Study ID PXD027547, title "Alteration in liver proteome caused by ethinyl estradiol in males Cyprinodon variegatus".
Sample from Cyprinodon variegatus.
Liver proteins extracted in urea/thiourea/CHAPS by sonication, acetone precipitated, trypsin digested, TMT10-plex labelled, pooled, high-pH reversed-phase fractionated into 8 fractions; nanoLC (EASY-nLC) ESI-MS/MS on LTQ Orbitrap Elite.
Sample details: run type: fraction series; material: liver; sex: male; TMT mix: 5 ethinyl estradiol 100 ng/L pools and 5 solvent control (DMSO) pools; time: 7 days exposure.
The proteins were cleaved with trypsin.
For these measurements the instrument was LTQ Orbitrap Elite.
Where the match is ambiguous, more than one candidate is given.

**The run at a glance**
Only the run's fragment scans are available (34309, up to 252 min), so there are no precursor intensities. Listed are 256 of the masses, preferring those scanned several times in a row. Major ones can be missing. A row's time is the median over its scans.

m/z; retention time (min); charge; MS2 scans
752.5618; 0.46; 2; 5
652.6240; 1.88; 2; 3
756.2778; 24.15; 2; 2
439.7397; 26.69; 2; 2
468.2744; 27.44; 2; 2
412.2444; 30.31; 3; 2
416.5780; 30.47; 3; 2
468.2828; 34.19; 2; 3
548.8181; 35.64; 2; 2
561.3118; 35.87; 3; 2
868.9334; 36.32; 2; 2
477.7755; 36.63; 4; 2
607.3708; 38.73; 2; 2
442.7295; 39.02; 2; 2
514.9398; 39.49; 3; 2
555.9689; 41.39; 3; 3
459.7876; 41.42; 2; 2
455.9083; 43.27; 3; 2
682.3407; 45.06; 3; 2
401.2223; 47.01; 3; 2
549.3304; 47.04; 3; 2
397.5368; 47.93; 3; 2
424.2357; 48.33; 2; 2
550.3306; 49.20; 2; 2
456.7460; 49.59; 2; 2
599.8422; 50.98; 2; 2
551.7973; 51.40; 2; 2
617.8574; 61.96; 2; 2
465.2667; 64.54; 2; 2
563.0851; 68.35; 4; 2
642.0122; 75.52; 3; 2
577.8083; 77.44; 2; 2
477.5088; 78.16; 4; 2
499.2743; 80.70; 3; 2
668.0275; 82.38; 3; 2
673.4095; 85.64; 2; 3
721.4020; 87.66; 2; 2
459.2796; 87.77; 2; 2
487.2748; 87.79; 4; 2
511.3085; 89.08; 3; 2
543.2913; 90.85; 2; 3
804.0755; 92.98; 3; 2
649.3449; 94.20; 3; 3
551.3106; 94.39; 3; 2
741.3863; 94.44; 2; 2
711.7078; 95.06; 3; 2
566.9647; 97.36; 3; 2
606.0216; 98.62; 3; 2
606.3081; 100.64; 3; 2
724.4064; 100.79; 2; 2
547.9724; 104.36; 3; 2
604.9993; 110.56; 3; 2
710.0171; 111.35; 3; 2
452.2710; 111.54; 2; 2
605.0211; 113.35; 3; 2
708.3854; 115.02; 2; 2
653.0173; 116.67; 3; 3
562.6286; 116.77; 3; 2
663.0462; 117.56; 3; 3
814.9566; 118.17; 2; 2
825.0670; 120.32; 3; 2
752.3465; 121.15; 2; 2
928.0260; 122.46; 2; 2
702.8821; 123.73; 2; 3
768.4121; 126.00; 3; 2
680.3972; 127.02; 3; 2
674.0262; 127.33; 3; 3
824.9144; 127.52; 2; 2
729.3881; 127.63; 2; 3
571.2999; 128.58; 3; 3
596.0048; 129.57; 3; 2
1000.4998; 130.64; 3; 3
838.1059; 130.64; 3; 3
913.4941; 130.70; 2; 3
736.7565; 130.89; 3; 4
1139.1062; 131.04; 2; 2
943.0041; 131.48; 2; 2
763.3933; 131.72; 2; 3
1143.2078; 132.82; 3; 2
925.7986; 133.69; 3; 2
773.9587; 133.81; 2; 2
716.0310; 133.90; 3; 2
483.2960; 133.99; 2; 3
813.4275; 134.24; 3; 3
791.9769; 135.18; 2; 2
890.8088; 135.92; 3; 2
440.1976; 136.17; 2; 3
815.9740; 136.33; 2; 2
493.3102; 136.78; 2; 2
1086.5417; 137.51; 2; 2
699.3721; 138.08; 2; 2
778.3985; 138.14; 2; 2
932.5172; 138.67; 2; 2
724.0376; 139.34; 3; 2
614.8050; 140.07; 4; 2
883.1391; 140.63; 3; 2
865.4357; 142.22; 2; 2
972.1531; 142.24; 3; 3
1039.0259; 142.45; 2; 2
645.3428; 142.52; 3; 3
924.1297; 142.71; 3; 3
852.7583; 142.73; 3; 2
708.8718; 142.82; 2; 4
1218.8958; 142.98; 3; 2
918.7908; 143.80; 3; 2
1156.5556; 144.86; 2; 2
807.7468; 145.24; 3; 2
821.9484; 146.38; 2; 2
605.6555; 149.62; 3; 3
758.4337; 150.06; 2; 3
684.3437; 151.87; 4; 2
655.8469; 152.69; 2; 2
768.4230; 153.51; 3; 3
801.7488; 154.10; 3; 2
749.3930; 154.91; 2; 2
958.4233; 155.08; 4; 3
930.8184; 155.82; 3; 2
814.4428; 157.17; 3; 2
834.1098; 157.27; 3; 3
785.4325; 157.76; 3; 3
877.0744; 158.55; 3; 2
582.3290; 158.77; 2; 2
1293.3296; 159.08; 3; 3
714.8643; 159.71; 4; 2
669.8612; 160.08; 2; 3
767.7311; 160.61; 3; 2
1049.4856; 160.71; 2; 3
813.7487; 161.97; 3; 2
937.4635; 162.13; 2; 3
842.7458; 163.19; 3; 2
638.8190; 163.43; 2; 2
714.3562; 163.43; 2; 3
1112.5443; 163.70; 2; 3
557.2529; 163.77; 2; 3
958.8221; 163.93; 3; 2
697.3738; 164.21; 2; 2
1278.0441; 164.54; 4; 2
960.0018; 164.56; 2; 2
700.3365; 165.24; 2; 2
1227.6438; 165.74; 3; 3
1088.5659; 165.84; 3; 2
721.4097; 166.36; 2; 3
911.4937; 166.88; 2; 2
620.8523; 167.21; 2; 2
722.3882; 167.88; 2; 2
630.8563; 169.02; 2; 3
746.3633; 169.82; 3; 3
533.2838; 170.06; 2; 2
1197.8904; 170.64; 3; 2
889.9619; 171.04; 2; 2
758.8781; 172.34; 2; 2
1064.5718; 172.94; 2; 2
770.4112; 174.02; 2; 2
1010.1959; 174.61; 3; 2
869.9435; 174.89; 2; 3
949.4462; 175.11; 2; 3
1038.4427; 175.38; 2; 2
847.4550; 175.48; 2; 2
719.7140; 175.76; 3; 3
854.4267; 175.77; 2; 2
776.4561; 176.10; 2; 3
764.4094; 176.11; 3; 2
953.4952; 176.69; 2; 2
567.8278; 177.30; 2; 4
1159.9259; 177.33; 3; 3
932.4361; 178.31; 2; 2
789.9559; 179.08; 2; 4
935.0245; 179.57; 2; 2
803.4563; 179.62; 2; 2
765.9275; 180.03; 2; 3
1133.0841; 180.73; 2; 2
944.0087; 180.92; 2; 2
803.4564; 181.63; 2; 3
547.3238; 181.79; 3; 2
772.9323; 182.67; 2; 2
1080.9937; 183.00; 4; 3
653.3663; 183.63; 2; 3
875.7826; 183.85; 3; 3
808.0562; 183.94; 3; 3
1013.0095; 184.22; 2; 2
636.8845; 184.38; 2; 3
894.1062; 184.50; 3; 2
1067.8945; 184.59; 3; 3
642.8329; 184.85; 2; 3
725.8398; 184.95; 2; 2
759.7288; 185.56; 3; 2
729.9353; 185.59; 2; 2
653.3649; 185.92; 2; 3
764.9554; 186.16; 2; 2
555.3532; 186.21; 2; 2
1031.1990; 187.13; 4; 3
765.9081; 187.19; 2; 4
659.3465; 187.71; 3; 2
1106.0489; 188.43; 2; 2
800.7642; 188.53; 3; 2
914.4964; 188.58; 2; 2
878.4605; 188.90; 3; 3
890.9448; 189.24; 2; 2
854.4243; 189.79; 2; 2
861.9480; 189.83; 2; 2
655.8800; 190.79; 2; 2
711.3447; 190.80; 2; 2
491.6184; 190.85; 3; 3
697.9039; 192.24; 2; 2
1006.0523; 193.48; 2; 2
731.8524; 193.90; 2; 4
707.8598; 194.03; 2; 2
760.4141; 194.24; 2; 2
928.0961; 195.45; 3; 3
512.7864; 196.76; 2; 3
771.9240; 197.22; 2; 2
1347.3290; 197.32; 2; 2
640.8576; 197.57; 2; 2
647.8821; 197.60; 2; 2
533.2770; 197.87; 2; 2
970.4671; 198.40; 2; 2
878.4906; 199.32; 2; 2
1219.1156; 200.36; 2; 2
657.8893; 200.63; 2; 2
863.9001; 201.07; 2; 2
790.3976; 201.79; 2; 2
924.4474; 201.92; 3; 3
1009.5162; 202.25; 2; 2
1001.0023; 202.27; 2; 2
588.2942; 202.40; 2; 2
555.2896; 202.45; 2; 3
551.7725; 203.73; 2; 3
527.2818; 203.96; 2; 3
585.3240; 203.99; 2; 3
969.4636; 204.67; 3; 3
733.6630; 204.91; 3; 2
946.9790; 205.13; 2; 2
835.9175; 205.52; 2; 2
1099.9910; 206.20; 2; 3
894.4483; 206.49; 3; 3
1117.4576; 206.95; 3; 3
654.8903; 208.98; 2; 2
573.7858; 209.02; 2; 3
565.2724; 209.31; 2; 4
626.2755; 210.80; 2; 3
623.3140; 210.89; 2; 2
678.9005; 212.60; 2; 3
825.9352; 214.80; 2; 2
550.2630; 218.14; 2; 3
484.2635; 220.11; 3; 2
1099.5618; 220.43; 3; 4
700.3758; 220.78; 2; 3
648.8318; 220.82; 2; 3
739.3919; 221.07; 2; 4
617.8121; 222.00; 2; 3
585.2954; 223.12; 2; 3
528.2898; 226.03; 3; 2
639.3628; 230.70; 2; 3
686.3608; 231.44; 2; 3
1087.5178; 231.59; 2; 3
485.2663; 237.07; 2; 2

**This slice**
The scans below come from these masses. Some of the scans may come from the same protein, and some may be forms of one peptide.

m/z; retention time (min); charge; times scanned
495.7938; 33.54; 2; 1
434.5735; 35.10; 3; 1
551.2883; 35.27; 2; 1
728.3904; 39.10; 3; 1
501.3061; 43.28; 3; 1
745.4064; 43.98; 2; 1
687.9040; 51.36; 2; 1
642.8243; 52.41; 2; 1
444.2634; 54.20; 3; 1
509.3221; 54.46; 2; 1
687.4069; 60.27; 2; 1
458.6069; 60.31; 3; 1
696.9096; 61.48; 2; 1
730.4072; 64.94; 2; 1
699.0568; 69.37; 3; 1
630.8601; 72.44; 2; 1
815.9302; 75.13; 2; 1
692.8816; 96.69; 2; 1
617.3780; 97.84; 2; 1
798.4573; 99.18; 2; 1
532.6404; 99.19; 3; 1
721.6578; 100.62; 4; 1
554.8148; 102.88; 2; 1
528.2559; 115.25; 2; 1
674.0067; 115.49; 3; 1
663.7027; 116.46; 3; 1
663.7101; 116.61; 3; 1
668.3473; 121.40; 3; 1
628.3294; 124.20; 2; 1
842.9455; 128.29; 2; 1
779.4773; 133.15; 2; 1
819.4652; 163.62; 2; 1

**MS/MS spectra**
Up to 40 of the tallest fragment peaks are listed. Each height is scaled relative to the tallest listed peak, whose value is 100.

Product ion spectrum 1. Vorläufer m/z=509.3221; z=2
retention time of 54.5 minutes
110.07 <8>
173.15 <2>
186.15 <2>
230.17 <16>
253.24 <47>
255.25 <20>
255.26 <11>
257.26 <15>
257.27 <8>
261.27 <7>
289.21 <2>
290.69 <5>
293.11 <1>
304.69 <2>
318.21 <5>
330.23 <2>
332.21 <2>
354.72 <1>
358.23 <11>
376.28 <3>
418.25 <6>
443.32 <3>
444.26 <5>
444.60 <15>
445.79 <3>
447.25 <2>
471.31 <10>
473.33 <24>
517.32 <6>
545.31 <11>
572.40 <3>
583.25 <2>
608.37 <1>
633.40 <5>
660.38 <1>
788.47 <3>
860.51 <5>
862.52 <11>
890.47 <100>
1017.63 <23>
ID: unassigned

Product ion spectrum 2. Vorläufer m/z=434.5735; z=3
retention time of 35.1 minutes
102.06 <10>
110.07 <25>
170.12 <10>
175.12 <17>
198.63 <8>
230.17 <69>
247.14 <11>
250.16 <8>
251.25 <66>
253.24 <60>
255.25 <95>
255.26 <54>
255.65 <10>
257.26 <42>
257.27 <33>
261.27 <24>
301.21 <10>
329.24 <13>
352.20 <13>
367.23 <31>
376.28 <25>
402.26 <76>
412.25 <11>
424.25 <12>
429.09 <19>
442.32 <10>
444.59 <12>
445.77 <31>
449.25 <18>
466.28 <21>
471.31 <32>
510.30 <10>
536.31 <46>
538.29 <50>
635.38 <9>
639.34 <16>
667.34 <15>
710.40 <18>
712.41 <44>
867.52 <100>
ID: (+229.16)-HGNEVC(+57.02)K(+229.16)
Conf.: 0.99
Protein: ArfGAP with FG repeats 1a (A0A3Q2EEZ3)
Fragment ions: imm E = 102.06 | imm H = 110.07 | whole tag = 230.17 | b1 = 367.23 | y1 = 376.28 | b2 = 424.25 | a3 = 510.30 | y2 = 536.31 | b3 = 538.29 | y3 = 635.38 | a4 = 639.34 | b4 = 667.34

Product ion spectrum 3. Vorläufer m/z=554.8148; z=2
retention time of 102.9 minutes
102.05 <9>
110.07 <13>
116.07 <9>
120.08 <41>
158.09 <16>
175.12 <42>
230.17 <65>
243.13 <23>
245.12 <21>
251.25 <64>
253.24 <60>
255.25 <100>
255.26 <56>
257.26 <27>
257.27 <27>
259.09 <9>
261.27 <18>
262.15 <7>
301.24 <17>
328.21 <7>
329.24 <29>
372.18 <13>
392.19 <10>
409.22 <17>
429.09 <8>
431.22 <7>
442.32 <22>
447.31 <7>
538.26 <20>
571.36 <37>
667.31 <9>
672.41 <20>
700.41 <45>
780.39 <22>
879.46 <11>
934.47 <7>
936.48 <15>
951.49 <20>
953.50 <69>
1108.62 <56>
ID: (+229.16)-VLEEFSR
Conf.: 0.99
Protein: YKT6 v-SNARE homolog (S. cerevisiae) (A0A3Q2DDH0)
Fragment ions: imm E = 102.05 | imm F = 120.08 | y1-NH3 = 158.09 | y1 = 175.12 | whole tag = 230.17 | y2-NH3 = 245.12 | y2 = 262.15 | a1 = 301.24 | b1 = 329.24 | LEE internal = 372.18 | y3-NH3 = 392.19 | y3 = 409.22 | b2 = 442.32 | y4 = 538.26 | b3 = 571.36 | y5 = 667.31 | a4 = 672.41 | b4 = 700.41 | y6 = 780.39 | parent = 1108.62

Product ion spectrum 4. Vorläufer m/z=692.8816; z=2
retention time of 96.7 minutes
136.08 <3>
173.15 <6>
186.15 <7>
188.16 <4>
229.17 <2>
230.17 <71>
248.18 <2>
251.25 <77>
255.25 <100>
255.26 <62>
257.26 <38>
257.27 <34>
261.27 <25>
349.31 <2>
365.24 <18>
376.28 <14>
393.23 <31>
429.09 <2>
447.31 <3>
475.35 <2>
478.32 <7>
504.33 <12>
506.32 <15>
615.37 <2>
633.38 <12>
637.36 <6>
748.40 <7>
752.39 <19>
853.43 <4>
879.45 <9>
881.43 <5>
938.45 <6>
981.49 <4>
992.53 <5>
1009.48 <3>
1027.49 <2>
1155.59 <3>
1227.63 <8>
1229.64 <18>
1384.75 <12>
ID: (+229.16)-YLMDEGAK(+229.16)
Conf.: 0.99
Protein: UDP-glucose 6-dehydrogenase (A0A3Q2DVF3)
Fragment ions: imm Y = 136.08 | whole tag = 230.17 | a1 = 365.24 | y1 = 376.28 | b1 = 393.23 | y2 = 447.31 | a2 = 478.32 | y3 = 504.33 | b2 = 506.32 | y4-H2O = 615.37 | y4 = 633.38 | b3 = 637.36 | y5 = 748.40 | b4 = 752.39 | a5 = 853.43 | y6 = 879.45 | b5 = 881.43 | b6 = 938.45 | a7 = 981.49 | y7 = 992.53 | b7 = 1009.48 | parent = 1384.75

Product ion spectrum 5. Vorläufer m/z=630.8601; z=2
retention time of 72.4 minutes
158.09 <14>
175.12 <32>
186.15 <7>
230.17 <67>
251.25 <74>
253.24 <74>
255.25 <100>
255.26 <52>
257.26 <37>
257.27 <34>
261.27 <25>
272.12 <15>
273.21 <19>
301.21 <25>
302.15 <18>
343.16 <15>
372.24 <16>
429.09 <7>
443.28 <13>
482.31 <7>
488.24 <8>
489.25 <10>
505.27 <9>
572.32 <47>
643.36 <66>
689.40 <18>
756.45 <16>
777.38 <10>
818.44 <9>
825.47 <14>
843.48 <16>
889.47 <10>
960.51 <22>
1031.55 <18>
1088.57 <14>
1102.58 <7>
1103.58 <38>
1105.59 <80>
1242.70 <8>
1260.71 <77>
ID: (+229.16)-AAAEAISVGSR
Conf.: 0.99
Protein: Tubulin folding cofactor B (A0A3Q2CFH8)
Fragment ions: y1-NH3 = 158.09 | y1 = 175.12 | whole tag = 230.17 | AAE internal = 272.12 | a1 = 273.21 | b1 = 301.21 | y3-NH3 = 302.15 | AAEA internal = 343.16 | b2 = 372.24 | b3 = 443.28 | y5-NH3 = 488.24 | y5 = 505.27 | b4 = 572.32 | b5 = 643.36 | y7 = 689.40 | b6 = 756.45 | y8 = 818.44 | b7-H2O = 825.47 | b7 = 843.48 | y9 = 889.47 | y10 = 960.51 | parent = 1260.71

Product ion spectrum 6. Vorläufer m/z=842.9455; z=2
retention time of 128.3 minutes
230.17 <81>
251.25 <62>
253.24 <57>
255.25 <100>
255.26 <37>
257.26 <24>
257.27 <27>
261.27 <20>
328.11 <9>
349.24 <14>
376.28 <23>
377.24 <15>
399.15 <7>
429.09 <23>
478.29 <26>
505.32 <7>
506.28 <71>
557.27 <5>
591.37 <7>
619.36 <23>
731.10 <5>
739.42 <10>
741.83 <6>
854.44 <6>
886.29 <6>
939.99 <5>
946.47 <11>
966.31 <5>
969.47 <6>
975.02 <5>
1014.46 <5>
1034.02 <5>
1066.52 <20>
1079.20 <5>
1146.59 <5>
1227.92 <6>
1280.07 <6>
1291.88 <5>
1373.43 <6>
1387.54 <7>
ID: (+229.16)-FELPDDAYEK(+229.16)
Conf.: 0.99
Protein: Tubulin folding cofactor B (A0A3Q2CFH8)
Fragment ions: whole tag = 230.17 | PDD internal = 328.11 | a1 = 349.24 | y1 = 376.28 | b1 = 377.24 | PDDA internal = 399.15 | a2 = 478.29 | y2 = 505.32 | b2 = 506.28 | a3 = 591.37 | b3 = 619.36 | y4 = 739.42 | y5 = 854.44 | b6 = 946.47 | y6 = 969.47 | y7 = 1066.52

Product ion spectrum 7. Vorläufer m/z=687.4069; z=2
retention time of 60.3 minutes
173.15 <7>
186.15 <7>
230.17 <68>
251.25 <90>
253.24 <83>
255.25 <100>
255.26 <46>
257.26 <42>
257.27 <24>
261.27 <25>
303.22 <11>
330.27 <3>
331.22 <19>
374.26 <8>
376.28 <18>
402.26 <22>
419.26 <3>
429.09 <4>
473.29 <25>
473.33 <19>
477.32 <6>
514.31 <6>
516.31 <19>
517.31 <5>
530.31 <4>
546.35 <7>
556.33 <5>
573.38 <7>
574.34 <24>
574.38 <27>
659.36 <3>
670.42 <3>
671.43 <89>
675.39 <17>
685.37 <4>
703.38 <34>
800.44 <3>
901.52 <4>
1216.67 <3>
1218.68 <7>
ID: (+229.16)-TAATEPPTK(+229.16)
Conf.: 0.99
Protein: UDP-glucose 6-dehydrogenase (A0A3Q2DVF3)
Fragment ions: whole tag = 230.17 | a1 = 303.22 | b1 = 331.22 | a2 = 374.26 | y1 = 376.28 | b2 = 402.26 | b3 = 473.29 | y2 = 477.32 | a4 = 546.35 | b4-H2O = 556.33 | b4 = 574.34 | y3 = 574.38 | y4 = 671.43 | a5 = 675.39 | b5-H2O = 685.37 | b5 = 703.38 | b6 = 800.44 | y6 = 901.52

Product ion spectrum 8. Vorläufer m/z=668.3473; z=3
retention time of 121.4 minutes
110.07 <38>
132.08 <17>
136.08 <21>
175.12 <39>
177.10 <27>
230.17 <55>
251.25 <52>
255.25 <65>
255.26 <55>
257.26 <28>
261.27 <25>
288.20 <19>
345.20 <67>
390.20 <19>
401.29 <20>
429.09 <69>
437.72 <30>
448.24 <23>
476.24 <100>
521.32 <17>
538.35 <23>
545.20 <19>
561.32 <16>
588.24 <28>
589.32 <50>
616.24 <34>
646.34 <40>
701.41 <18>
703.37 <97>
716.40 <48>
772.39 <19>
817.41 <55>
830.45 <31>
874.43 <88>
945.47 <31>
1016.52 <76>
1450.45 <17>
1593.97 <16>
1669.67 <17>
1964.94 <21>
ID: (+229.16)-DMLGGNGIADEYHIIR
Conf.: 0.99
Protein: Glutaryl-CoA dehydrogenase, mitochondrial (A0A3Q2DWH7)
Fragment ions: imm H = 110.07 | imm Y = 136.08 | y1 = 175.12 | whole tag = 230.17 | y2 = 288.20 | b1 = 345.20 | y3 = 401.29 | a2 = 448.24 | b2 = 476.24 | y4-NH3 = 521.32 | y4 = 538.35 | DEYH internal = 545.20 | a3 = 561.32 | b3 = 589.32 | b4 = 646.34 | y5 = 701.41 | b5 = 703.37 | b6 = 817.41 | y6 = 830.45 | b7 = 874.43 | y7 = 945.47 | y8 = 1016.52

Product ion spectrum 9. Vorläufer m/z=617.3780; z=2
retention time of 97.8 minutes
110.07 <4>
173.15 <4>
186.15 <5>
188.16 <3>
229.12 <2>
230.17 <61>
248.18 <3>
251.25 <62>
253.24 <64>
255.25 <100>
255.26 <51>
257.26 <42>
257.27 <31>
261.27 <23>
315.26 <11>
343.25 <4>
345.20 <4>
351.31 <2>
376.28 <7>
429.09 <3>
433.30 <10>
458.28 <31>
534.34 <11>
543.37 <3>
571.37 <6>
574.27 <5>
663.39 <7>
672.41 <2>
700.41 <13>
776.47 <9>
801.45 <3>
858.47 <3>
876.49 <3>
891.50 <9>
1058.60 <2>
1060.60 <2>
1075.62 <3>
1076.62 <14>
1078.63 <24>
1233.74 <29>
ID: (+229.16)-IDLETGK(+229.16)
Conf.: 0.99
Protein: 40S ribosomal protein S4 (A0A3Q2CY09)
Fragment ions: whole tag = 230.17 | a1 = 315.26 | b1 = 343.25 | y1 = 376.28 | y2 = 433.30 | b2 = 458.28 | y3 = 534.34 | a3 = 543.37 | b3 = 571.37 | y4 = 663.39 | a4 = 672.41 | b4 = 700.41 | y5 = 776.47 | b5 = 801.45 | b6 = 858.47 | y6 = 891.50 | parent = 1233.74

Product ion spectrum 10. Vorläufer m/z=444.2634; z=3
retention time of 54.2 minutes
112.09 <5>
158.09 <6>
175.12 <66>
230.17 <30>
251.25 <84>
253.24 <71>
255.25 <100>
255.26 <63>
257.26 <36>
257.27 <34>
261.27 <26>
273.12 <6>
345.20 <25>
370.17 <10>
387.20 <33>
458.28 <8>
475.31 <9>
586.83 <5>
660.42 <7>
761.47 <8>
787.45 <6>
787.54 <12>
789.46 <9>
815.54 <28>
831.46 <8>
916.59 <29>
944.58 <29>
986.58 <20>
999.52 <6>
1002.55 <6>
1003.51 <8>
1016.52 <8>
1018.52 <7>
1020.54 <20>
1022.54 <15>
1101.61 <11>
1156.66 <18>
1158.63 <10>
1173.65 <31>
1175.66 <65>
ID: (+229.16)-DLK(+229.16)EPDR
Conf.: 0.90
Protein: UDP-glucose 6-dehydrogenase (A0A3Q2DVF3)
Fragment ions: imm R-NH3 = 112.09 | y1-NH3 = 158.09 | y1 = 175.12 | whole tag = 230.17 | y2-NH3 = 273.12 | b1 = 345.20 | y3-NH3 = 370.17 | y3 = 387.20 | b2 = 458.28 | a3 = 787.54 | b3 = 815.54 | a4 = 916.59 | b4 = 944.58 | y6 = 986.58 | b6 = 1156.66

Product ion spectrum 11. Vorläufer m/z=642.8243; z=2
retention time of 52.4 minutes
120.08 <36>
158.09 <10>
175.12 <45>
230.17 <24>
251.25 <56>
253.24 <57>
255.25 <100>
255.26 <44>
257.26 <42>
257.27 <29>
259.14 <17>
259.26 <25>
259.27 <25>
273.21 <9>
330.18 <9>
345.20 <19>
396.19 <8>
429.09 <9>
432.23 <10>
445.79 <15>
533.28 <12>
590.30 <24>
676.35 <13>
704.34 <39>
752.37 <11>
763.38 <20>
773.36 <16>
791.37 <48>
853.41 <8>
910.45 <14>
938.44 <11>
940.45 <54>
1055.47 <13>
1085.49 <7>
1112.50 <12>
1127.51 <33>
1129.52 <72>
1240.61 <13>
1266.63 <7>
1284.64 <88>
ID: (+229.16)-DSTGNSFATR
Conf.: 0.99
Protein: 40S ribosomal protein S4 (A0A3Q2CY09)
Fragment ions: imm F = 120.08 | y1-NH3 = 158.09 | y1 = 175.12 | whole tag = 230.17 | y2-NH3 = 259.14 | y3-NH3 = 330.18 | b1 = 345.20 | b2 = 432.23 | b3 = 533.28 | b4 = 590.30 | a5 = 676.35 | b5 = 704.34 | y7 = 752.37 | a6 = 763.38 | b6-H2O = 773.36 | b6 = 791.37 | y8 = 853.41 | a7 = 910.45 | b7 = 938.44 | y9 = 940.45 | parent = 1284.64

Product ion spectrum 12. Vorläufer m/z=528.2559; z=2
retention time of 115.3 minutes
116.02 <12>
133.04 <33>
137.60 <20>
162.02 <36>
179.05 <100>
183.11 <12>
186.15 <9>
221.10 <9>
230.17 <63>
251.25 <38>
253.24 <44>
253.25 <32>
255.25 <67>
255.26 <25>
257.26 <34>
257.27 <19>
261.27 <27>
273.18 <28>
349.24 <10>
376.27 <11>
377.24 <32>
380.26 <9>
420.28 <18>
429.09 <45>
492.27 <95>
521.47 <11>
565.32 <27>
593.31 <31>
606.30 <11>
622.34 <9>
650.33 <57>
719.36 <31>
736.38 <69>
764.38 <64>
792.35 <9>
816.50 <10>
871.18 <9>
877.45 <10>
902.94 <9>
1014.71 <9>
ID: (+229.16)-FDTGNLC(+57.02)
Conf.: 0.99
Protein: 40S ribosomal protein S4 (A0A3Q2CY09)
Fragment ions: imm C(cam) = 133.04 | y1 = 179.05 | whole tag = 230.17 | a1 = 349.24 | b1 = 377.24 | b2 = 492.27 | a3 = 565.32 | b3 = 593.31 | a4 = 622.34 | b4 = 650.33 | a5 = 736.38 | b5 = 764.38 | b6 = 877.45

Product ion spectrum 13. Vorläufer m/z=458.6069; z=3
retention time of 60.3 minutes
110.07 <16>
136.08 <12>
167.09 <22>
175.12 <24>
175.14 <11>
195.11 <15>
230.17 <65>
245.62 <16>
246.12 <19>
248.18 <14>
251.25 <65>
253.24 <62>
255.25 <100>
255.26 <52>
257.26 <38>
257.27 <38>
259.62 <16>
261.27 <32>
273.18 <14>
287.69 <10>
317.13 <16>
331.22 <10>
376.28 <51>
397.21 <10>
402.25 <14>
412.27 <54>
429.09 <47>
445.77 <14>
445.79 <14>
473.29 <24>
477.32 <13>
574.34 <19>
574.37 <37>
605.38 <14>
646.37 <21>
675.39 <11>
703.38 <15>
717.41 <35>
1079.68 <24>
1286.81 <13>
Same neutral mass as scan 7, in a different charge state and at about the same time. The peaks in common include that scan's b1, b2, b3, b4, b5, y1, y2 and y3.
ID: (+229.16)-TAATEPPTK(+229.16)
Conf.: 0.99
Protein: UDP-glucose 6-dehydrogenase (A0A3Q2DVF3)
Fragment ions: whole tag = 230.17 | y3 2+ = 287.69 | b1 = 331.22 | y1 = 376.28 | b2 = 402.25 | b3 = 473.29 | y2 = 477.32 | b4 = 574.34 | y3 = 574.37 | a5 = 675.39 | b5 = 703.38

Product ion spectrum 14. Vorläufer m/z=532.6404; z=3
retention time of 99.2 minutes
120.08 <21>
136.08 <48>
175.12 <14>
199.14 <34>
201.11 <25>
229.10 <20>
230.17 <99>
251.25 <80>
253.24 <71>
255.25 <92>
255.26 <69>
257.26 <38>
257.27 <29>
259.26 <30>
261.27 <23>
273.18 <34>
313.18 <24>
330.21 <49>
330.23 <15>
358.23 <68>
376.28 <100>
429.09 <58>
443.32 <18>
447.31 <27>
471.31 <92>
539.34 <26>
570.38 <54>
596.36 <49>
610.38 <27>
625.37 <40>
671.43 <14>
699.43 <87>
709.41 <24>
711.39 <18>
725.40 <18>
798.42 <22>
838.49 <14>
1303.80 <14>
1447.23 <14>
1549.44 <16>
ID: (+229.16)-QIVEVSDGYK(+229.16)
Conf.: 0.99
Protein: UDP-glucose 6-dehydrogenase (A0A3Q2DVF3)
Fragment ions: imm Y = 136.08 | whole tag = 230.17 | a1 = 330.23 | b1 = 358.23 | y1 = 376.28 | a2 = 443.32 | b2 = 471.31 | y2 = 539.34 | b3 = 570.38 | y3 = 596.36 | a4 = 671.43 | b4 = 699.43 | y4 = 711.39 | y5 = 798.42

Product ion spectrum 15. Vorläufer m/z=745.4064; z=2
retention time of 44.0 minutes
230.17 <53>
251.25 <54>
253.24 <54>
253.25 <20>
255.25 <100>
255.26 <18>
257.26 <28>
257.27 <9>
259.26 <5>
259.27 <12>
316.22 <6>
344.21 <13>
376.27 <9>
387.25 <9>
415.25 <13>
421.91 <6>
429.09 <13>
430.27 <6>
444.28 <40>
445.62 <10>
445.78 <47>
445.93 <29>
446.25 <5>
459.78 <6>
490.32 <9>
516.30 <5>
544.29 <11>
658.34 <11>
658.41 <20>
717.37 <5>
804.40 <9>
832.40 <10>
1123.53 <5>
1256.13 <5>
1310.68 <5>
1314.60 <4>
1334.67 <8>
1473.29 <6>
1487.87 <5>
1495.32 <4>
ID: (+229.16)-NAENSSPANK(+229.16)
Conf.: 0.99
Protein: Coronin (A0A3Q2EJQ5)
Fragment ions: whole tag = 230.17 | a1 = 316.22 | b1 = 344.21 | y1 = 376.27 | a2 = 387.25 | b2 = 415.25 | y2 = 490.32 | a3 = 516.30 | b3 = 544.29 | b4 = 658.34 | y4 = 658.41 | b6 = 832.40

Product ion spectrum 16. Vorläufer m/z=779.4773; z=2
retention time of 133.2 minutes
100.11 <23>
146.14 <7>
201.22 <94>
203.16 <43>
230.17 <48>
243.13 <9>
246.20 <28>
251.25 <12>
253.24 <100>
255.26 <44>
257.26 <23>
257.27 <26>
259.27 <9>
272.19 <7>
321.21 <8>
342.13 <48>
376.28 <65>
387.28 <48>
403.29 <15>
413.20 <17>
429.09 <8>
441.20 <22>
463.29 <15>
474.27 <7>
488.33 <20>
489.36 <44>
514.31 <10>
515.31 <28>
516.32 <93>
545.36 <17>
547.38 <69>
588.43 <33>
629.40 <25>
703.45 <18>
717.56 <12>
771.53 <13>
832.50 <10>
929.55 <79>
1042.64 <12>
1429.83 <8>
ID: unassigned

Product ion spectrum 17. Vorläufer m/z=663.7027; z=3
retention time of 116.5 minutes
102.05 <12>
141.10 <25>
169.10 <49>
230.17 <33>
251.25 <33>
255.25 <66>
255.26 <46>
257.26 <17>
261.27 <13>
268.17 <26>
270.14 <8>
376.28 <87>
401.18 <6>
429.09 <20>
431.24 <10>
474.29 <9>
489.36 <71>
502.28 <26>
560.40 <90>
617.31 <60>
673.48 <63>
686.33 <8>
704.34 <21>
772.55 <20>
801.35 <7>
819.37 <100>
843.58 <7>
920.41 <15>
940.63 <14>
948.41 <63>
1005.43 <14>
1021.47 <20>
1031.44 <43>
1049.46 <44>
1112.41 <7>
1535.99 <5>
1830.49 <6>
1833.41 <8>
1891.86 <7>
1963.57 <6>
ID: (+229.16)-GSGADSDETPAVLAIK(+229.16)
Conf.: 0.99
Protein: Delta-aminolevulinic acid dehydratase (A0A3Q2CRZ6)
Fragment ions: imm E = 102.05 | PA-CO internal = 141.10 | PA internal = 169.10 | whole tag = 230.17 | PAV internal = 268.17 | TPA internal = 270.14 | y1 = 376.28 | b3 = 431.24 | a4 = 474.29 | y2 = 489.36 | b4 = 502.28 | y3 = 560.40 | b5 = 617.31 | y4 = 673.48 | b6-H2O = 686.33 | b6 = 704.34 | y5 = 772.55 | b7-H2O = 801.35 | b7 = 819.37 | y6 = 843.58 | a8 = 920.41 | y7 = 940.63 | b8 = 948.41 | a9 = 1021.47 | b9-H2O = 1031.44 | b9 = 1049.46

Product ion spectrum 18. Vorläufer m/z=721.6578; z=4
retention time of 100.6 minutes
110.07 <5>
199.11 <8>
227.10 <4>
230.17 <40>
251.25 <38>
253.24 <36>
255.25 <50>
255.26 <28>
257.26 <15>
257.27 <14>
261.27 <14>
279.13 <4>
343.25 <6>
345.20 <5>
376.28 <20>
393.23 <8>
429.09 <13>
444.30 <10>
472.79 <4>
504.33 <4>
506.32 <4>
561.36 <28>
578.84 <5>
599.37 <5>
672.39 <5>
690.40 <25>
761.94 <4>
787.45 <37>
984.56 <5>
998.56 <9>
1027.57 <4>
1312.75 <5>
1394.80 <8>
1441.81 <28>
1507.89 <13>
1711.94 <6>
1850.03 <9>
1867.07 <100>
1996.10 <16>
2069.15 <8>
ID: (+229.16)-DLK(+229.16)EPDRVLIGGDETPEGQK(+229.16)
Conf.: 0.99
Protein: UDP-glucose 6-dehydrogenase (A0A3Q2DVF3)
Fragment ions: TP internal = 199.11 | EP internal = 227.10 | whole tag = 230.17 | b1 = 345.20 | y1 = 376.28 | b4 2+ = 472.79 | y2 = 504.33 | y3 = 561.36 | b6 2+ = 578.84 | y4-H2O = 672.39 | y4 = 690.40 | y5 = 787.45 | b14 2+ = 998.56 | b7 = 1312.75 | b8-NH3 = 1394.80 | b9-NH3 = 1507.89 | b13-NH3 = 1850.03 | b13 = 1867.07 | b14 = 1996.10

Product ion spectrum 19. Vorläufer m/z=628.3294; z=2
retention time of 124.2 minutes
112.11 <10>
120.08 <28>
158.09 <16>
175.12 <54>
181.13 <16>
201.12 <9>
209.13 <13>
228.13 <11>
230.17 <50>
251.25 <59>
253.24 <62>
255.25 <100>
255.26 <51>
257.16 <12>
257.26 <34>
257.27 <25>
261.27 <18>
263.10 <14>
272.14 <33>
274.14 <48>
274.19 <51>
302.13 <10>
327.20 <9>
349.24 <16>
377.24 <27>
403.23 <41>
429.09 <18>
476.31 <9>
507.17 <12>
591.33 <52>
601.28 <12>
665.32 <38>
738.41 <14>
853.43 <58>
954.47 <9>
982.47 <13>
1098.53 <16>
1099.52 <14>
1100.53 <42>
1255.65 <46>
ID: (+229.16)-FVDFDEVR
Conf.: 0.99
Protein: Dynamin-2 (A0A3Q2C6A5)
Fragment ions: imm F = 120.08 | y1-NH3 = 158.09 | y1 = 175.12 | whole tag = 230.17 | y2-NH3 = 257.16 | y2 = 274.19 | a1 = 349.24 | b1 = 377.24 | y3 = 403.23 | b2 = 476.31 | DFDE internal = 507.17 | b3 = 591.33 | y5 = 665.32 | b4 = 738.41 | b5 = 853.43 | a6 = 954.47 | b6 = 982.47 | parent = 1255.65

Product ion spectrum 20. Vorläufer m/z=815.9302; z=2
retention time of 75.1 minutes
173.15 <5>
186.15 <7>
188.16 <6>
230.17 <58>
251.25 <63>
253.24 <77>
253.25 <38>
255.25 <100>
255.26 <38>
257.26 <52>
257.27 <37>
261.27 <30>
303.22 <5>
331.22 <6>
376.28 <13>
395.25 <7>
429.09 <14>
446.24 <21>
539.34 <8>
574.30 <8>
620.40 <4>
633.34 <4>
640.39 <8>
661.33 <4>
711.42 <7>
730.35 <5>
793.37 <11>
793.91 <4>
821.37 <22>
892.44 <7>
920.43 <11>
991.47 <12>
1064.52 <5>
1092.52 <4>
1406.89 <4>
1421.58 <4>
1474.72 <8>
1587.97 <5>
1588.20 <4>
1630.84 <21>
ID: (+229.16)-TDQSC(+57.02)VATYK(+229.16)
Conf.: 0.99
Protein: Aminoacyl tRNA synthetase complex interacting multifunctional protein 1a (A0A3Q2FDV9)
Fragment ions: whole tag = 230.17 | a1 = 303.22 | b1 = 331.22 | y1 = 376.28 | b2 = 446.24 | y2 = 539.34 | b3 = 574.30 | a4 = 633.34 | y3 = 640.39 | b4 = 661.33 | y4 = 711.42 | a5 = 793.37 | b5 = 821.37 | a6 = 892.44 | b6 = 920.43 | b7 = 991.47 | a8 = 1064.52 | b8 = 1092.52 | parent = 1630.84

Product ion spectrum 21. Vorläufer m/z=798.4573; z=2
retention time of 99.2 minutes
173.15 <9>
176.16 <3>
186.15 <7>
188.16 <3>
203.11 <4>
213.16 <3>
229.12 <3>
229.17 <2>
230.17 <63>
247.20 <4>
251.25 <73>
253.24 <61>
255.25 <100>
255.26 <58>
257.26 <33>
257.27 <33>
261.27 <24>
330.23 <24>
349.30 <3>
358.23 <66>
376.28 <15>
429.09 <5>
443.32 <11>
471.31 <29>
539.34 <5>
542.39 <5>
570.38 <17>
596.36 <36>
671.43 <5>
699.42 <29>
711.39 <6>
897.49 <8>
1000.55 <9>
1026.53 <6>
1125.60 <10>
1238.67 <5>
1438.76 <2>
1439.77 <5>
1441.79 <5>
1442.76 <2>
Same neutral mass as scan 14, in a different charge state and at about the same time. The peaks in common include that scan's b1, b2, b3, b4, y1, y2, y3 and y4.
ID: (+229.16)-QIVEVSDGYK(+229.16)
Conf.: 0.99
Protein: UDP-glucose 6-dehydrogenase (A0A3Q2DVF3)
Fragment ions: whole tag = 230.17 | a1 = 330.23 | b1 = 358.23 | y1 = 376.28 | a2 = 443.32 | b2 = 471.31 | y2 = 539.34 | a3 = 542.39 | b3 = 570.38 | y3 = 596.36 | a4 = 671.43 | b4 = 699.42 | y4 = 711.39 | y6 = 897.49 | b7 = 1000.55 | y7 = 1026.53 | y8 = 1125.60 | y9 = 1238.67

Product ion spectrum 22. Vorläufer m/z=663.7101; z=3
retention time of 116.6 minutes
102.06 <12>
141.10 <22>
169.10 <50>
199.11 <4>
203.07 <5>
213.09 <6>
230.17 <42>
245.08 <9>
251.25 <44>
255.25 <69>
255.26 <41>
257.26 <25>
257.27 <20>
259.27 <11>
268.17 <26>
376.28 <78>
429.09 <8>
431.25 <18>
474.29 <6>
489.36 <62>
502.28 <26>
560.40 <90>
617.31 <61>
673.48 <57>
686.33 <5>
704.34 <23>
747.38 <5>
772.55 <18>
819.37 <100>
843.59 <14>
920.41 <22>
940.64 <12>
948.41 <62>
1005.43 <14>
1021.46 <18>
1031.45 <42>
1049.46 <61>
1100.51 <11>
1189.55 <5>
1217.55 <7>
The same precursor as scan 17 and at about the same time. The peaks in common include scan 17's b9, y1, y2, y3, y4, y5, y6 and y7.
ID: (+229.16)-GSGADSDETPAVLAIK(+229.16)
Conf.: 0.90
Protein: Delta-aminolevulinic acid dehydratase (A0A3Q2CRZ6)
Fragment ions: imm E = 102.06 | PA-CO internal = 141.10 | PA internal = 169.10 | TP internal = 199.11 | DS internal = 203.07 | whole tag = 230.17 | DE internal = 245.08 | PAV internal = 268.17 | y1 = 376.28 | b3 = 431.25 | a4 = 474.29 | y2 = 489.36 | b4 = 502.28 | y3 = 560.40 | b5 = 617.31 | y4 = 673.48 | b6-H2O = 686.33 | b6 = 704.34 | y5 = 772.55 | b7 = 819.37 | y6 = 843.59 | a8 = 920.41 | y7 = 940.64 | b8 = 948.41 | a9 = 1021.46 | b9-H2O = 1031.45 | b9 = 1049.46 | a11 = 1189.55 | b11 = 1217.55

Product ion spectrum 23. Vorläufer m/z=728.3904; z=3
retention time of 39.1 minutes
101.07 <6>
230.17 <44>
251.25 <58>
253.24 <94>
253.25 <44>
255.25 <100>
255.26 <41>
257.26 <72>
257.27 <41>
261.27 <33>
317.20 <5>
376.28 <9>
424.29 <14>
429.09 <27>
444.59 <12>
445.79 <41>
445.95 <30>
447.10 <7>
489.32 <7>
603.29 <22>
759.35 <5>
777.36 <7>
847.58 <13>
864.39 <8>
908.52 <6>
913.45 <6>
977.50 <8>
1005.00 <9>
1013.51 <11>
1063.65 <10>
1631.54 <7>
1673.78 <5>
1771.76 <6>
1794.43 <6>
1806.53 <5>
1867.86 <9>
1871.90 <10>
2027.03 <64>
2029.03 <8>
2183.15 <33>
ID: (+229.16)-SGGGDSSSQQSEGGK(+229.16)K(+229.16)
Conf.: 0.90
Protein: Signal recognition particle 19 kDa protein (A0A3Q2EBI7)
Fragment ions: imm Q = 101.07 | whole tag = 230.17 | b1 = 317.20 | y1 = 376.28 | y4 2+ = 424.29 | b5 = 603.29 | b7-H2O = 759.35 | b7 = 777.36 | y4 = 847.58 | b8 = 864.39 | y6 = 1063.65 | parent = 2183.15

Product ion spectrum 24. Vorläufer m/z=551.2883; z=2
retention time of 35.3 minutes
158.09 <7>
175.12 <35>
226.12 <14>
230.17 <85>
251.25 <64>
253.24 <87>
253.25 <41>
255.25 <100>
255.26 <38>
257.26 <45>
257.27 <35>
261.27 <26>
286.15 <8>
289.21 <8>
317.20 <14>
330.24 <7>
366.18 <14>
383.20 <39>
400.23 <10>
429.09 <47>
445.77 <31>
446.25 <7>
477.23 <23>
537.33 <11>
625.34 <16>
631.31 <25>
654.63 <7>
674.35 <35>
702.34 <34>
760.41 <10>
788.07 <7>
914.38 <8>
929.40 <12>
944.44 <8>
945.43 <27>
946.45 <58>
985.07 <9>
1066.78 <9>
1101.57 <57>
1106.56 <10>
ID: (+229.16)-SC(+57.02)PGAPQR
Conf.: 0.75
Protein: Phosphatidylinositol 5-phosphate 4-kinase type-2 gamma (A0A3Q2E0K5), if the peptide is right
Fragment ions: y1-NH3 = 158.09 | y1 = 175.12 | whole tag = 230.17 | y2-NH3 = 286.15 | a1 = 289.21 | b1 = 317.20 | y3-NH3 = 383.20 | y3 = 400.23 | b2 = 477.23 | y6 = 625.34 | b4 = 631.31 | a5 = 674.35 | b5 = 702.34 | parent = 1101.57

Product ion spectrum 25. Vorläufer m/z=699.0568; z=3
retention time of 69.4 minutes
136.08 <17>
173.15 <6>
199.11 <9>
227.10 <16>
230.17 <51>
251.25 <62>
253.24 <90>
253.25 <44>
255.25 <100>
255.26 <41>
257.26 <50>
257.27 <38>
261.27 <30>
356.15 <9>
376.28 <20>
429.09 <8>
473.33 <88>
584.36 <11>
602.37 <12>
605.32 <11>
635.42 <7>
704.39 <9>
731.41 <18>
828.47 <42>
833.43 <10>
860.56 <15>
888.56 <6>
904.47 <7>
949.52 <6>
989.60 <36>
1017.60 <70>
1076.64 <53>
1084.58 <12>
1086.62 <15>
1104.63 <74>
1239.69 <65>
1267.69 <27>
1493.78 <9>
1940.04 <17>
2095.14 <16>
ID: (+229.16)-TK(+229.16)AEESYPEEPK(+229.16)
Conf.: 0.99
Protein: Heterochromatin protein 1-binding protein 3 (A0A3Q2GM78)
Fragment ions: imm Y = 136.08 | whole tag = 230.17 | PEE internal = 356.15 | y1 = 376.28 | y2 = 473.33 | y3-H2O = 584.36 | y3 = 602.37 | y4 = 731.41 | y5 = 828.47 | a4 = 860.56 | b4 = 888.56 | a5 = 989.60 | b5 = 1017.60 | a6 = 1076.64 | b6-H2O = 1086.62 | b6 = 1104.63 | a7 = 1239.69 | b7 = 1267.69 | b9 = 1493.78 | parent = 2095.14

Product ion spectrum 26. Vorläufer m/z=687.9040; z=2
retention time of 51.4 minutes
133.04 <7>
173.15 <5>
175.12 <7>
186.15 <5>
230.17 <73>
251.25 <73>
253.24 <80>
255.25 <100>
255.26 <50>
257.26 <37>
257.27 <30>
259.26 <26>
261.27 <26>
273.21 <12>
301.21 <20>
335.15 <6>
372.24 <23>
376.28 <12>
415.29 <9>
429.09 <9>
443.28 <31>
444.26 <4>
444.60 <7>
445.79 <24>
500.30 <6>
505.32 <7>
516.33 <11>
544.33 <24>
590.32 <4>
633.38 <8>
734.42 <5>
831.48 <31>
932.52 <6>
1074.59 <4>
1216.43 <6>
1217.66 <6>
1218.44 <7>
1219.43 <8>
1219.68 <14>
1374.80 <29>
ID: (+229.16)-AAATPTQEK(+229.16)
Conf.: 0.99
Protein: Heterochromatin protein 1-binding protein 3 (A0A3Q2GM78)
Fragment ions: whole tag = 230.17 | a1 = 273.21 | b1 = 301.21 | b2 = 372.24 | y1 = 376.28 | a3 = 415.29 | b3 = 443.28 | y2 = 505.32 | a4 = 516.33 | b4 = 544.33 | y3 = 633.38 | y4 = 734.42 | y5 = 831.48 | y6 = 932.52 | y8 = 1074.59 | parent = 1374.80

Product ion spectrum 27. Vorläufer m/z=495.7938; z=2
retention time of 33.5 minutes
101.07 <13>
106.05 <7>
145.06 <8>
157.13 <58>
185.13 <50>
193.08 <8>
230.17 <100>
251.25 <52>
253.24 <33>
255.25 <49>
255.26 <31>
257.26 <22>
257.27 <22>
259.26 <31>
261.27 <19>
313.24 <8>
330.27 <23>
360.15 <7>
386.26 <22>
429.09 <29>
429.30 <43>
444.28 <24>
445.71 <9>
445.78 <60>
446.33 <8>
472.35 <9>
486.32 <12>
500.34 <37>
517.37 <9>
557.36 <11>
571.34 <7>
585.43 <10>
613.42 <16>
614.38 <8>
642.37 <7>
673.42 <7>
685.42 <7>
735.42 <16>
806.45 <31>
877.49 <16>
ID: LAAK(+229.16)QGSS
Conf.: 0.99
Protein: 40S ribosomal protein S4 (A0A3Q2CY09)
Fragment ions: imm Q = 101.07 | y1 = 106.05 | a2 = 157.13 | b2 = 185.13 | y2 = 193.08 | whole tag = 230.17 | y4-H2O = 360.15 | AAK(+229.16) internal = 500.34 | AK(+229.16)Q internal = 557.36 | a4 = 585.43 | b4 = 613.42 | AK(+229.16)QG internal = 614.38 | y5 = 735.42 | y6 = 806.45 | y7 = 877.49

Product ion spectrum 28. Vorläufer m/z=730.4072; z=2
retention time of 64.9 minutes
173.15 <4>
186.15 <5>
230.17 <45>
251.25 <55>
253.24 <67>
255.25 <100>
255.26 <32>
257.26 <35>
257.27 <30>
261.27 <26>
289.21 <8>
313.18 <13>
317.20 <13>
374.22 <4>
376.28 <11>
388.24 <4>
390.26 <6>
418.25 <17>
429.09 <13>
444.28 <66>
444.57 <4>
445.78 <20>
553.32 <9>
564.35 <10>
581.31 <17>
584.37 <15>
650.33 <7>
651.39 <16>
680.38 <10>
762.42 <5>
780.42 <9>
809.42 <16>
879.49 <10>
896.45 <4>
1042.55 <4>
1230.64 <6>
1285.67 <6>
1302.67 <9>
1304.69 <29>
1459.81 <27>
ID: (+229.16)-STYVESSTK(+229.16)
Conf.: 0.99
Protein: CLPTM1 regulator of GABA type A receptor forward trafficking (A0A3Q2CFI3)
Fragment ions: whole tag = 230.17 | a1 = 289.21 | b1 = 317.20 | y1 = 376.28 | a2 = 390.26 | b2 = 418.25 | a3 = 553.32 | y3 = 564.35 | b3 = 581.31 | y4 = 651.39 | b4 = 680.38 | y5-H2O = 762.42 | y5 = 780.42 | b5 = 809.42 | y6 = 879.49 | b6 = 896.45 | y7 = 1042.55 | parent = 1459.81

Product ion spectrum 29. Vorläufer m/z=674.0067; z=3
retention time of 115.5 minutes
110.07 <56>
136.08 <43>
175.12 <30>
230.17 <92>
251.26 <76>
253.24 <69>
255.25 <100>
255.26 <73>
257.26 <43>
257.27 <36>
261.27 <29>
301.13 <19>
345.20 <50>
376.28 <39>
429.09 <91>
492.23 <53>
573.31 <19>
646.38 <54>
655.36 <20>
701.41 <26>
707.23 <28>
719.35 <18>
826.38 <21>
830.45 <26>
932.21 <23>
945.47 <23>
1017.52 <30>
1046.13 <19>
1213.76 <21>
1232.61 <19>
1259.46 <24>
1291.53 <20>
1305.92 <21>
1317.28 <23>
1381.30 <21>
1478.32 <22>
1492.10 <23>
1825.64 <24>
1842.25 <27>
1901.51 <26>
Relative to scan 8, this peptide measures about 16.98 Da heavier. Recurring here: scan 8's b1, y1, y5, y6 and y7.
ID: (+229.16)-DM(+15.99)LGGN(+0.98)GIADEYHIIR
Conf.: 0.80
Protein: Glutaryl-CoA dehydrogenase, mitochondrial (A0A3Q2DWH7), if the peptide is right
Fragment ions: imm H = 110.07 | imm Y = 136.08 | y1 = 175.12 | whole tag = 230.17 | b1 = 345.20 | b2 = 492.23 | y5 = 701.41 | y6 = 830.45 | y7 = 945.47

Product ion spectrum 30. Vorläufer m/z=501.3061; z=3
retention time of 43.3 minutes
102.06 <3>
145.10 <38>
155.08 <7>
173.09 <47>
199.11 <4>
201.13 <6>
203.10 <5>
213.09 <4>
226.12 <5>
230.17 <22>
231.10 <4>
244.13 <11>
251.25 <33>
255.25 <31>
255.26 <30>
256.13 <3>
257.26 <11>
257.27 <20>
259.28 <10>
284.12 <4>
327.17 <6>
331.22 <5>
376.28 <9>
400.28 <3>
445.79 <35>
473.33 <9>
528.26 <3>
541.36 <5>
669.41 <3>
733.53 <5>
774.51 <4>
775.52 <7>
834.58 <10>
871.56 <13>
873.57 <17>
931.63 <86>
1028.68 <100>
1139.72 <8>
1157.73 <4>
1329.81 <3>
ID: TAATEPPTK(+229.16)K(+229.16)
Conf.: 0.99
Protein: UDP-glucose 6-dehydrogenase (A0A3Q2DVF3)
Fragment ions: imm E = 102.06 | a2 = 145.10 | b2-H2O = 155.08 | b2 = 173.09 | PT internal = 199.11 | TE-CO internal = 203.10 | TE-H2O internal = 213.09 | b3-H2O = 226.12 | whole tag = 230.17 | TE internal = 231.10 | b3 = 244.13 | b4-H2O = 327.17 | y1 = 376.28 | y2 = 733.53 | y3 = 834.58 | y4 = 931.63 | y5 = 1028.68 | y6-H2O = 1139.72 | y6 = 1157.73 | y8 = 1329.81

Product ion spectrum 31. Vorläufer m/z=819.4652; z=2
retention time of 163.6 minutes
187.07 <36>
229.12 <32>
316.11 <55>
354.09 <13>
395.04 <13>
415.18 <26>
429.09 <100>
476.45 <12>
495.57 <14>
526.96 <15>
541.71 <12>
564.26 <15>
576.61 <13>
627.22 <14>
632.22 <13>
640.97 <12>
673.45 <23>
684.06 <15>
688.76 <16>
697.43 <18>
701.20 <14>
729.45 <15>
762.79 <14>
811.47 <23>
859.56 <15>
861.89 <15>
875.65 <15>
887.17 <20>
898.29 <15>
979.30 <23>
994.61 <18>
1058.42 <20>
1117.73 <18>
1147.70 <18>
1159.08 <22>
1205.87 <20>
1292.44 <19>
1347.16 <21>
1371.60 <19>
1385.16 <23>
ID: (+42.01)-SGEVIVVTNPLVNVR
Conf.: 0.90
Protein: Tubulin folding cofactor B (A0A3Q2CFH8)
Fragment ions: b2 = 187.07 | b3 = 316.11 | b4 = 415.18 | y6 = 697.43 | y7 = 811.47

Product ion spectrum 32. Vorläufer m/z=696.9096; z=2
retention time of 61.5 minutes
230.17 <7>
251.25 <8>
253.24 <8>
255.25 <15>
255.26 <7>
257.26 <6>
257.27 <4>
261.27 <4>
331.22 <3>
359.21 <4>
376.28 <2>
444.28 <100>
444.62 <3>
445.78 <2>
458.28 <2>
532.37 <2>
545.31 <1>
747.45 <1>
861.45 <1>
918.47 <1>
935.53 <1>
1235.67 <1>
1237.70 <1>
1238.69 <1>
ID: (+229.16)-EVSTSQGVK(+229.16)
Conf.: 0.90
Protein: Eukaryotic translation initiation factor 5B (A0A3Q2EE39)
Fragment ions: whole tag = 230.17 | a1 = 331.22 | b1 = 359.21 | y1 = 376.28 | b2 = 458.28 | y3 = 532.37 | b3 = 545.31 | y5 = 747.45 | b6 = 861.45 | b7 = 918.47 | y7 = 935.53

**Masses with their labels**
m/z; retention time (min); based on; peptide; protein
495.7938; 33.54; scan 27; LAAK(+229.16)QGSS; 40S ribosomal protein S4 (A0A3Q2CY09)
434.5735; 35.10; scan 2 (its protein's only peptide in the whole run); (+229.16)-HGNEVC(+57.02)K(+229.16); ArfGAP with FG repeats 1a (A0A3Q2EEZ3) (rests on one peptide)
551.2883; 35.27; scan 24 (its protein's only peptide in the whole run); (+229.16)-SC(+57.02)PGAPQR (uncertain); Phosphatidylinositol 5-phosphate 4-kinase type-2 gamma (A0A3Q2E0K5), if the peptide is right (rests on one peptide)
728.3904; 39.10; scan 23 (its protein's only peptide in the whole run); (+229.16)-SGGGDSSSQQSEGGK(+229.16)K(+229.16); Signal recognition particle 19 kDa protein (A0A3Q2EBI7) (rests on one peptide)
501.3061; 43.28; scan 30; TAATEPPTK(+229.16)K(+229.16); UDP-glucose 6-dehydrogenase (A0A3Q2DVF3)
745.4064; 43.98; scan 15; (+229.16)-NAENSSPANK(+229.16); Coronin (A0A3Q2EJQ5)
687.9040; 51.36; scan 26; (+229.16)-AAATPTQEK(+229.16); Heterochromatin protein 1-binding protein 3 (A0A3Q2GM78)
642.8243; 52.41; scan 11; (+229.16)-DSTGNSFATR; 40S ribosomal protein S4 (A0A3Q2CY09)
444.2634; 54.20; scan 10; (+229.16)-DLK(+229.16)EPDR; UDP-glucose 6-dehydrogenase (A0A3Q2DVF3)
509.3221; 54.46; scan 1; no label; -
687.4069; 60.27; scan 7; (+229.16)-TAATEPPTK(+229.16); UDP-glucose 6-dehydrogenase (A0A3Q2DVF3)
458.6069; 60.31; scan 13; (+229.16)-TAATEPPTK(+229.16); UDP-glucose 6-dehydrogenase (A0A3Q2DVF3)
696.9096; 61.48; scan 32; (+229.16)-EVSTSQGVK(+229.16); Eukaryotic translation initiation factor 5B (A0A3Q2EE39)
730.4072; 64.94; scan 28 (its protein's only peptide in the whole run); (+229.16)-STYVESSTK(+229.16); CLPTM1 regulator of GABA type A receptor forward trafficking (A0A3Q2CFI3) (rests on one peptide)
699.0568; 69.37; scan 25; (+229.16)-TK(+229.16)AEESYPEEPK(+229.16); Heterochromatin protein 1-binding protein 3 (A0A3Q2GM78)
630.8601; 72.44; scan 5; (+229.16)-AAAEAISVGSR; Tubulin folding cofactor B (A0A3Q2CFH8)
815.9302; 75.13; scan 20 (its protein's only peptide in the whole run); (+229.16)-TDQSC(+57.02)VATYK(+229.16); Aminoacyl tRNA synthetase complex interacting multifunctional protein 1a (A0A3Q2FDV9) (rests on one peptide)
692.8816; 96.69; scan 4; (+229.16)-YLMDEGAK(+229.16); UDP-glucose 6-dehydrogenase (A0A3Q2DVF3)
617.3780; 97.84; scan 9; (+229.16)-IDLETGK(+229.16); 40S ribosomal protein S4 (A0A3Q2CY09)
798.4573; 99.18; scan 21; (+229.16)-QIVEVSDGYK(+229.16); UDP-glucose 6-dehydrogenase (A0A3Q2DVF3)
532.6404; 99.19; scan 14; (+229.16)-QIVEVSDGYK(+229.16); UDP-glucose 6-dehydrogenase (A0A3Q2DVF3)
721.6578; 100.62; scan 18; (+229.16)-DLK(+229.16)EPDRVLIGGDETPEGQK(+229.16); UDP-glucose 6-dehydrogenase (A0A3Q2DVF3)
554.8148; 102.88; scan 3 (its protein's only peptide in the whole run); (+229.16)-VLEEFSR; YKT6 v-SNARE homolog (S. cerevisiae) (A0A3Q2DDH0) (rests on one peptide)
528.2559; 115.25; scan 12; (+229.16)-FDTGNLC(+57.02); 40S ribosomal protein S4 (A0A3Q2CY09)
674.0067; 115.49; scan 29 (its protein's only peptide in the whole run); (+229.16)-DM(+15.99)LGGN(+0.98)GIADEYHIIR (uncertain); Glutaryl-CoA dehydrogenase, mitochondrial (A0A3Q2DWH7), if the peptide is right (rests on one peptide)
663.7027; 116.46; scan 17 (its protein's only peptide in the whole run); (+229.16)-GSGADSDETPAVLAIK(+229.16); Delta-aminolevulinic acid dehydratase (A0A3Q2CRZ6) (rests on one peptide)
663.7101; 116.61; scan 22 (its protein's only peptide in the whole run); (+229.16)-GSGADSDETPAVLAIK(+229.16); Delta-aminolevulinic acid dehydratase (A0A3Q2CRZ6) (rests on one peptide)
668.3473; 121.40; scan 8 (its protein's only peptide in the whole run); (+229.16)-DMLGGNGIADEYHIIR; Glutaryl-CoA dehydrogenase, mitochondrial (A0A3Q2DWH7) (rests on one peptide)
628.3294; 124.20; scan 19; (+229.16)-FVDFDEVR; Dynamin-2 (A0A3Q2C6A5)
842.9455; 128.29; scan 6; (+229.16)-FELPDDAYEK(+229.16); Tubulin folding cofactor B (A0A3Q2CFH8)
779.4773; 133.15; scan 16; no label; -
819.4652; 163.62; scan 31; (+42.01)-SGEVIVVTNPLVNVR; Tubulin folding cofactor B (A0A3Q2CFH8)

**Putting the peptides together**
- Scans 4, 7, 10, 13, 14, 18, 21 and 30: 6 peptides of UDP-glucose 6-dehydrogenase (A0A3Q2DVF3). These scans cover residues 115-124, 171-190, 356-363 and 484-493 of its 496 residues.
- Scans 5, 6 and 31: 3 peptides of Tubulin folding cofactor B (A0A3Q2CFH8). These scans cover residues 2-16, 108-117 and 155-165 of its 245 residues.
- Scans 9, 11, 12 and 27: 4 peptides of 40S ribosomal protein S4 (A0A3Q2CY09). These scans cover residues 162-168, 175-181, 212-221 and 256-263 of its 263 residues.
- Scans 25 and 26: 2 peptides of Heterochromatin protein 1-binding protein 3 (A0A3Q2GM78). These scans cover residues 6-14 and 553-564 of its 628 residues.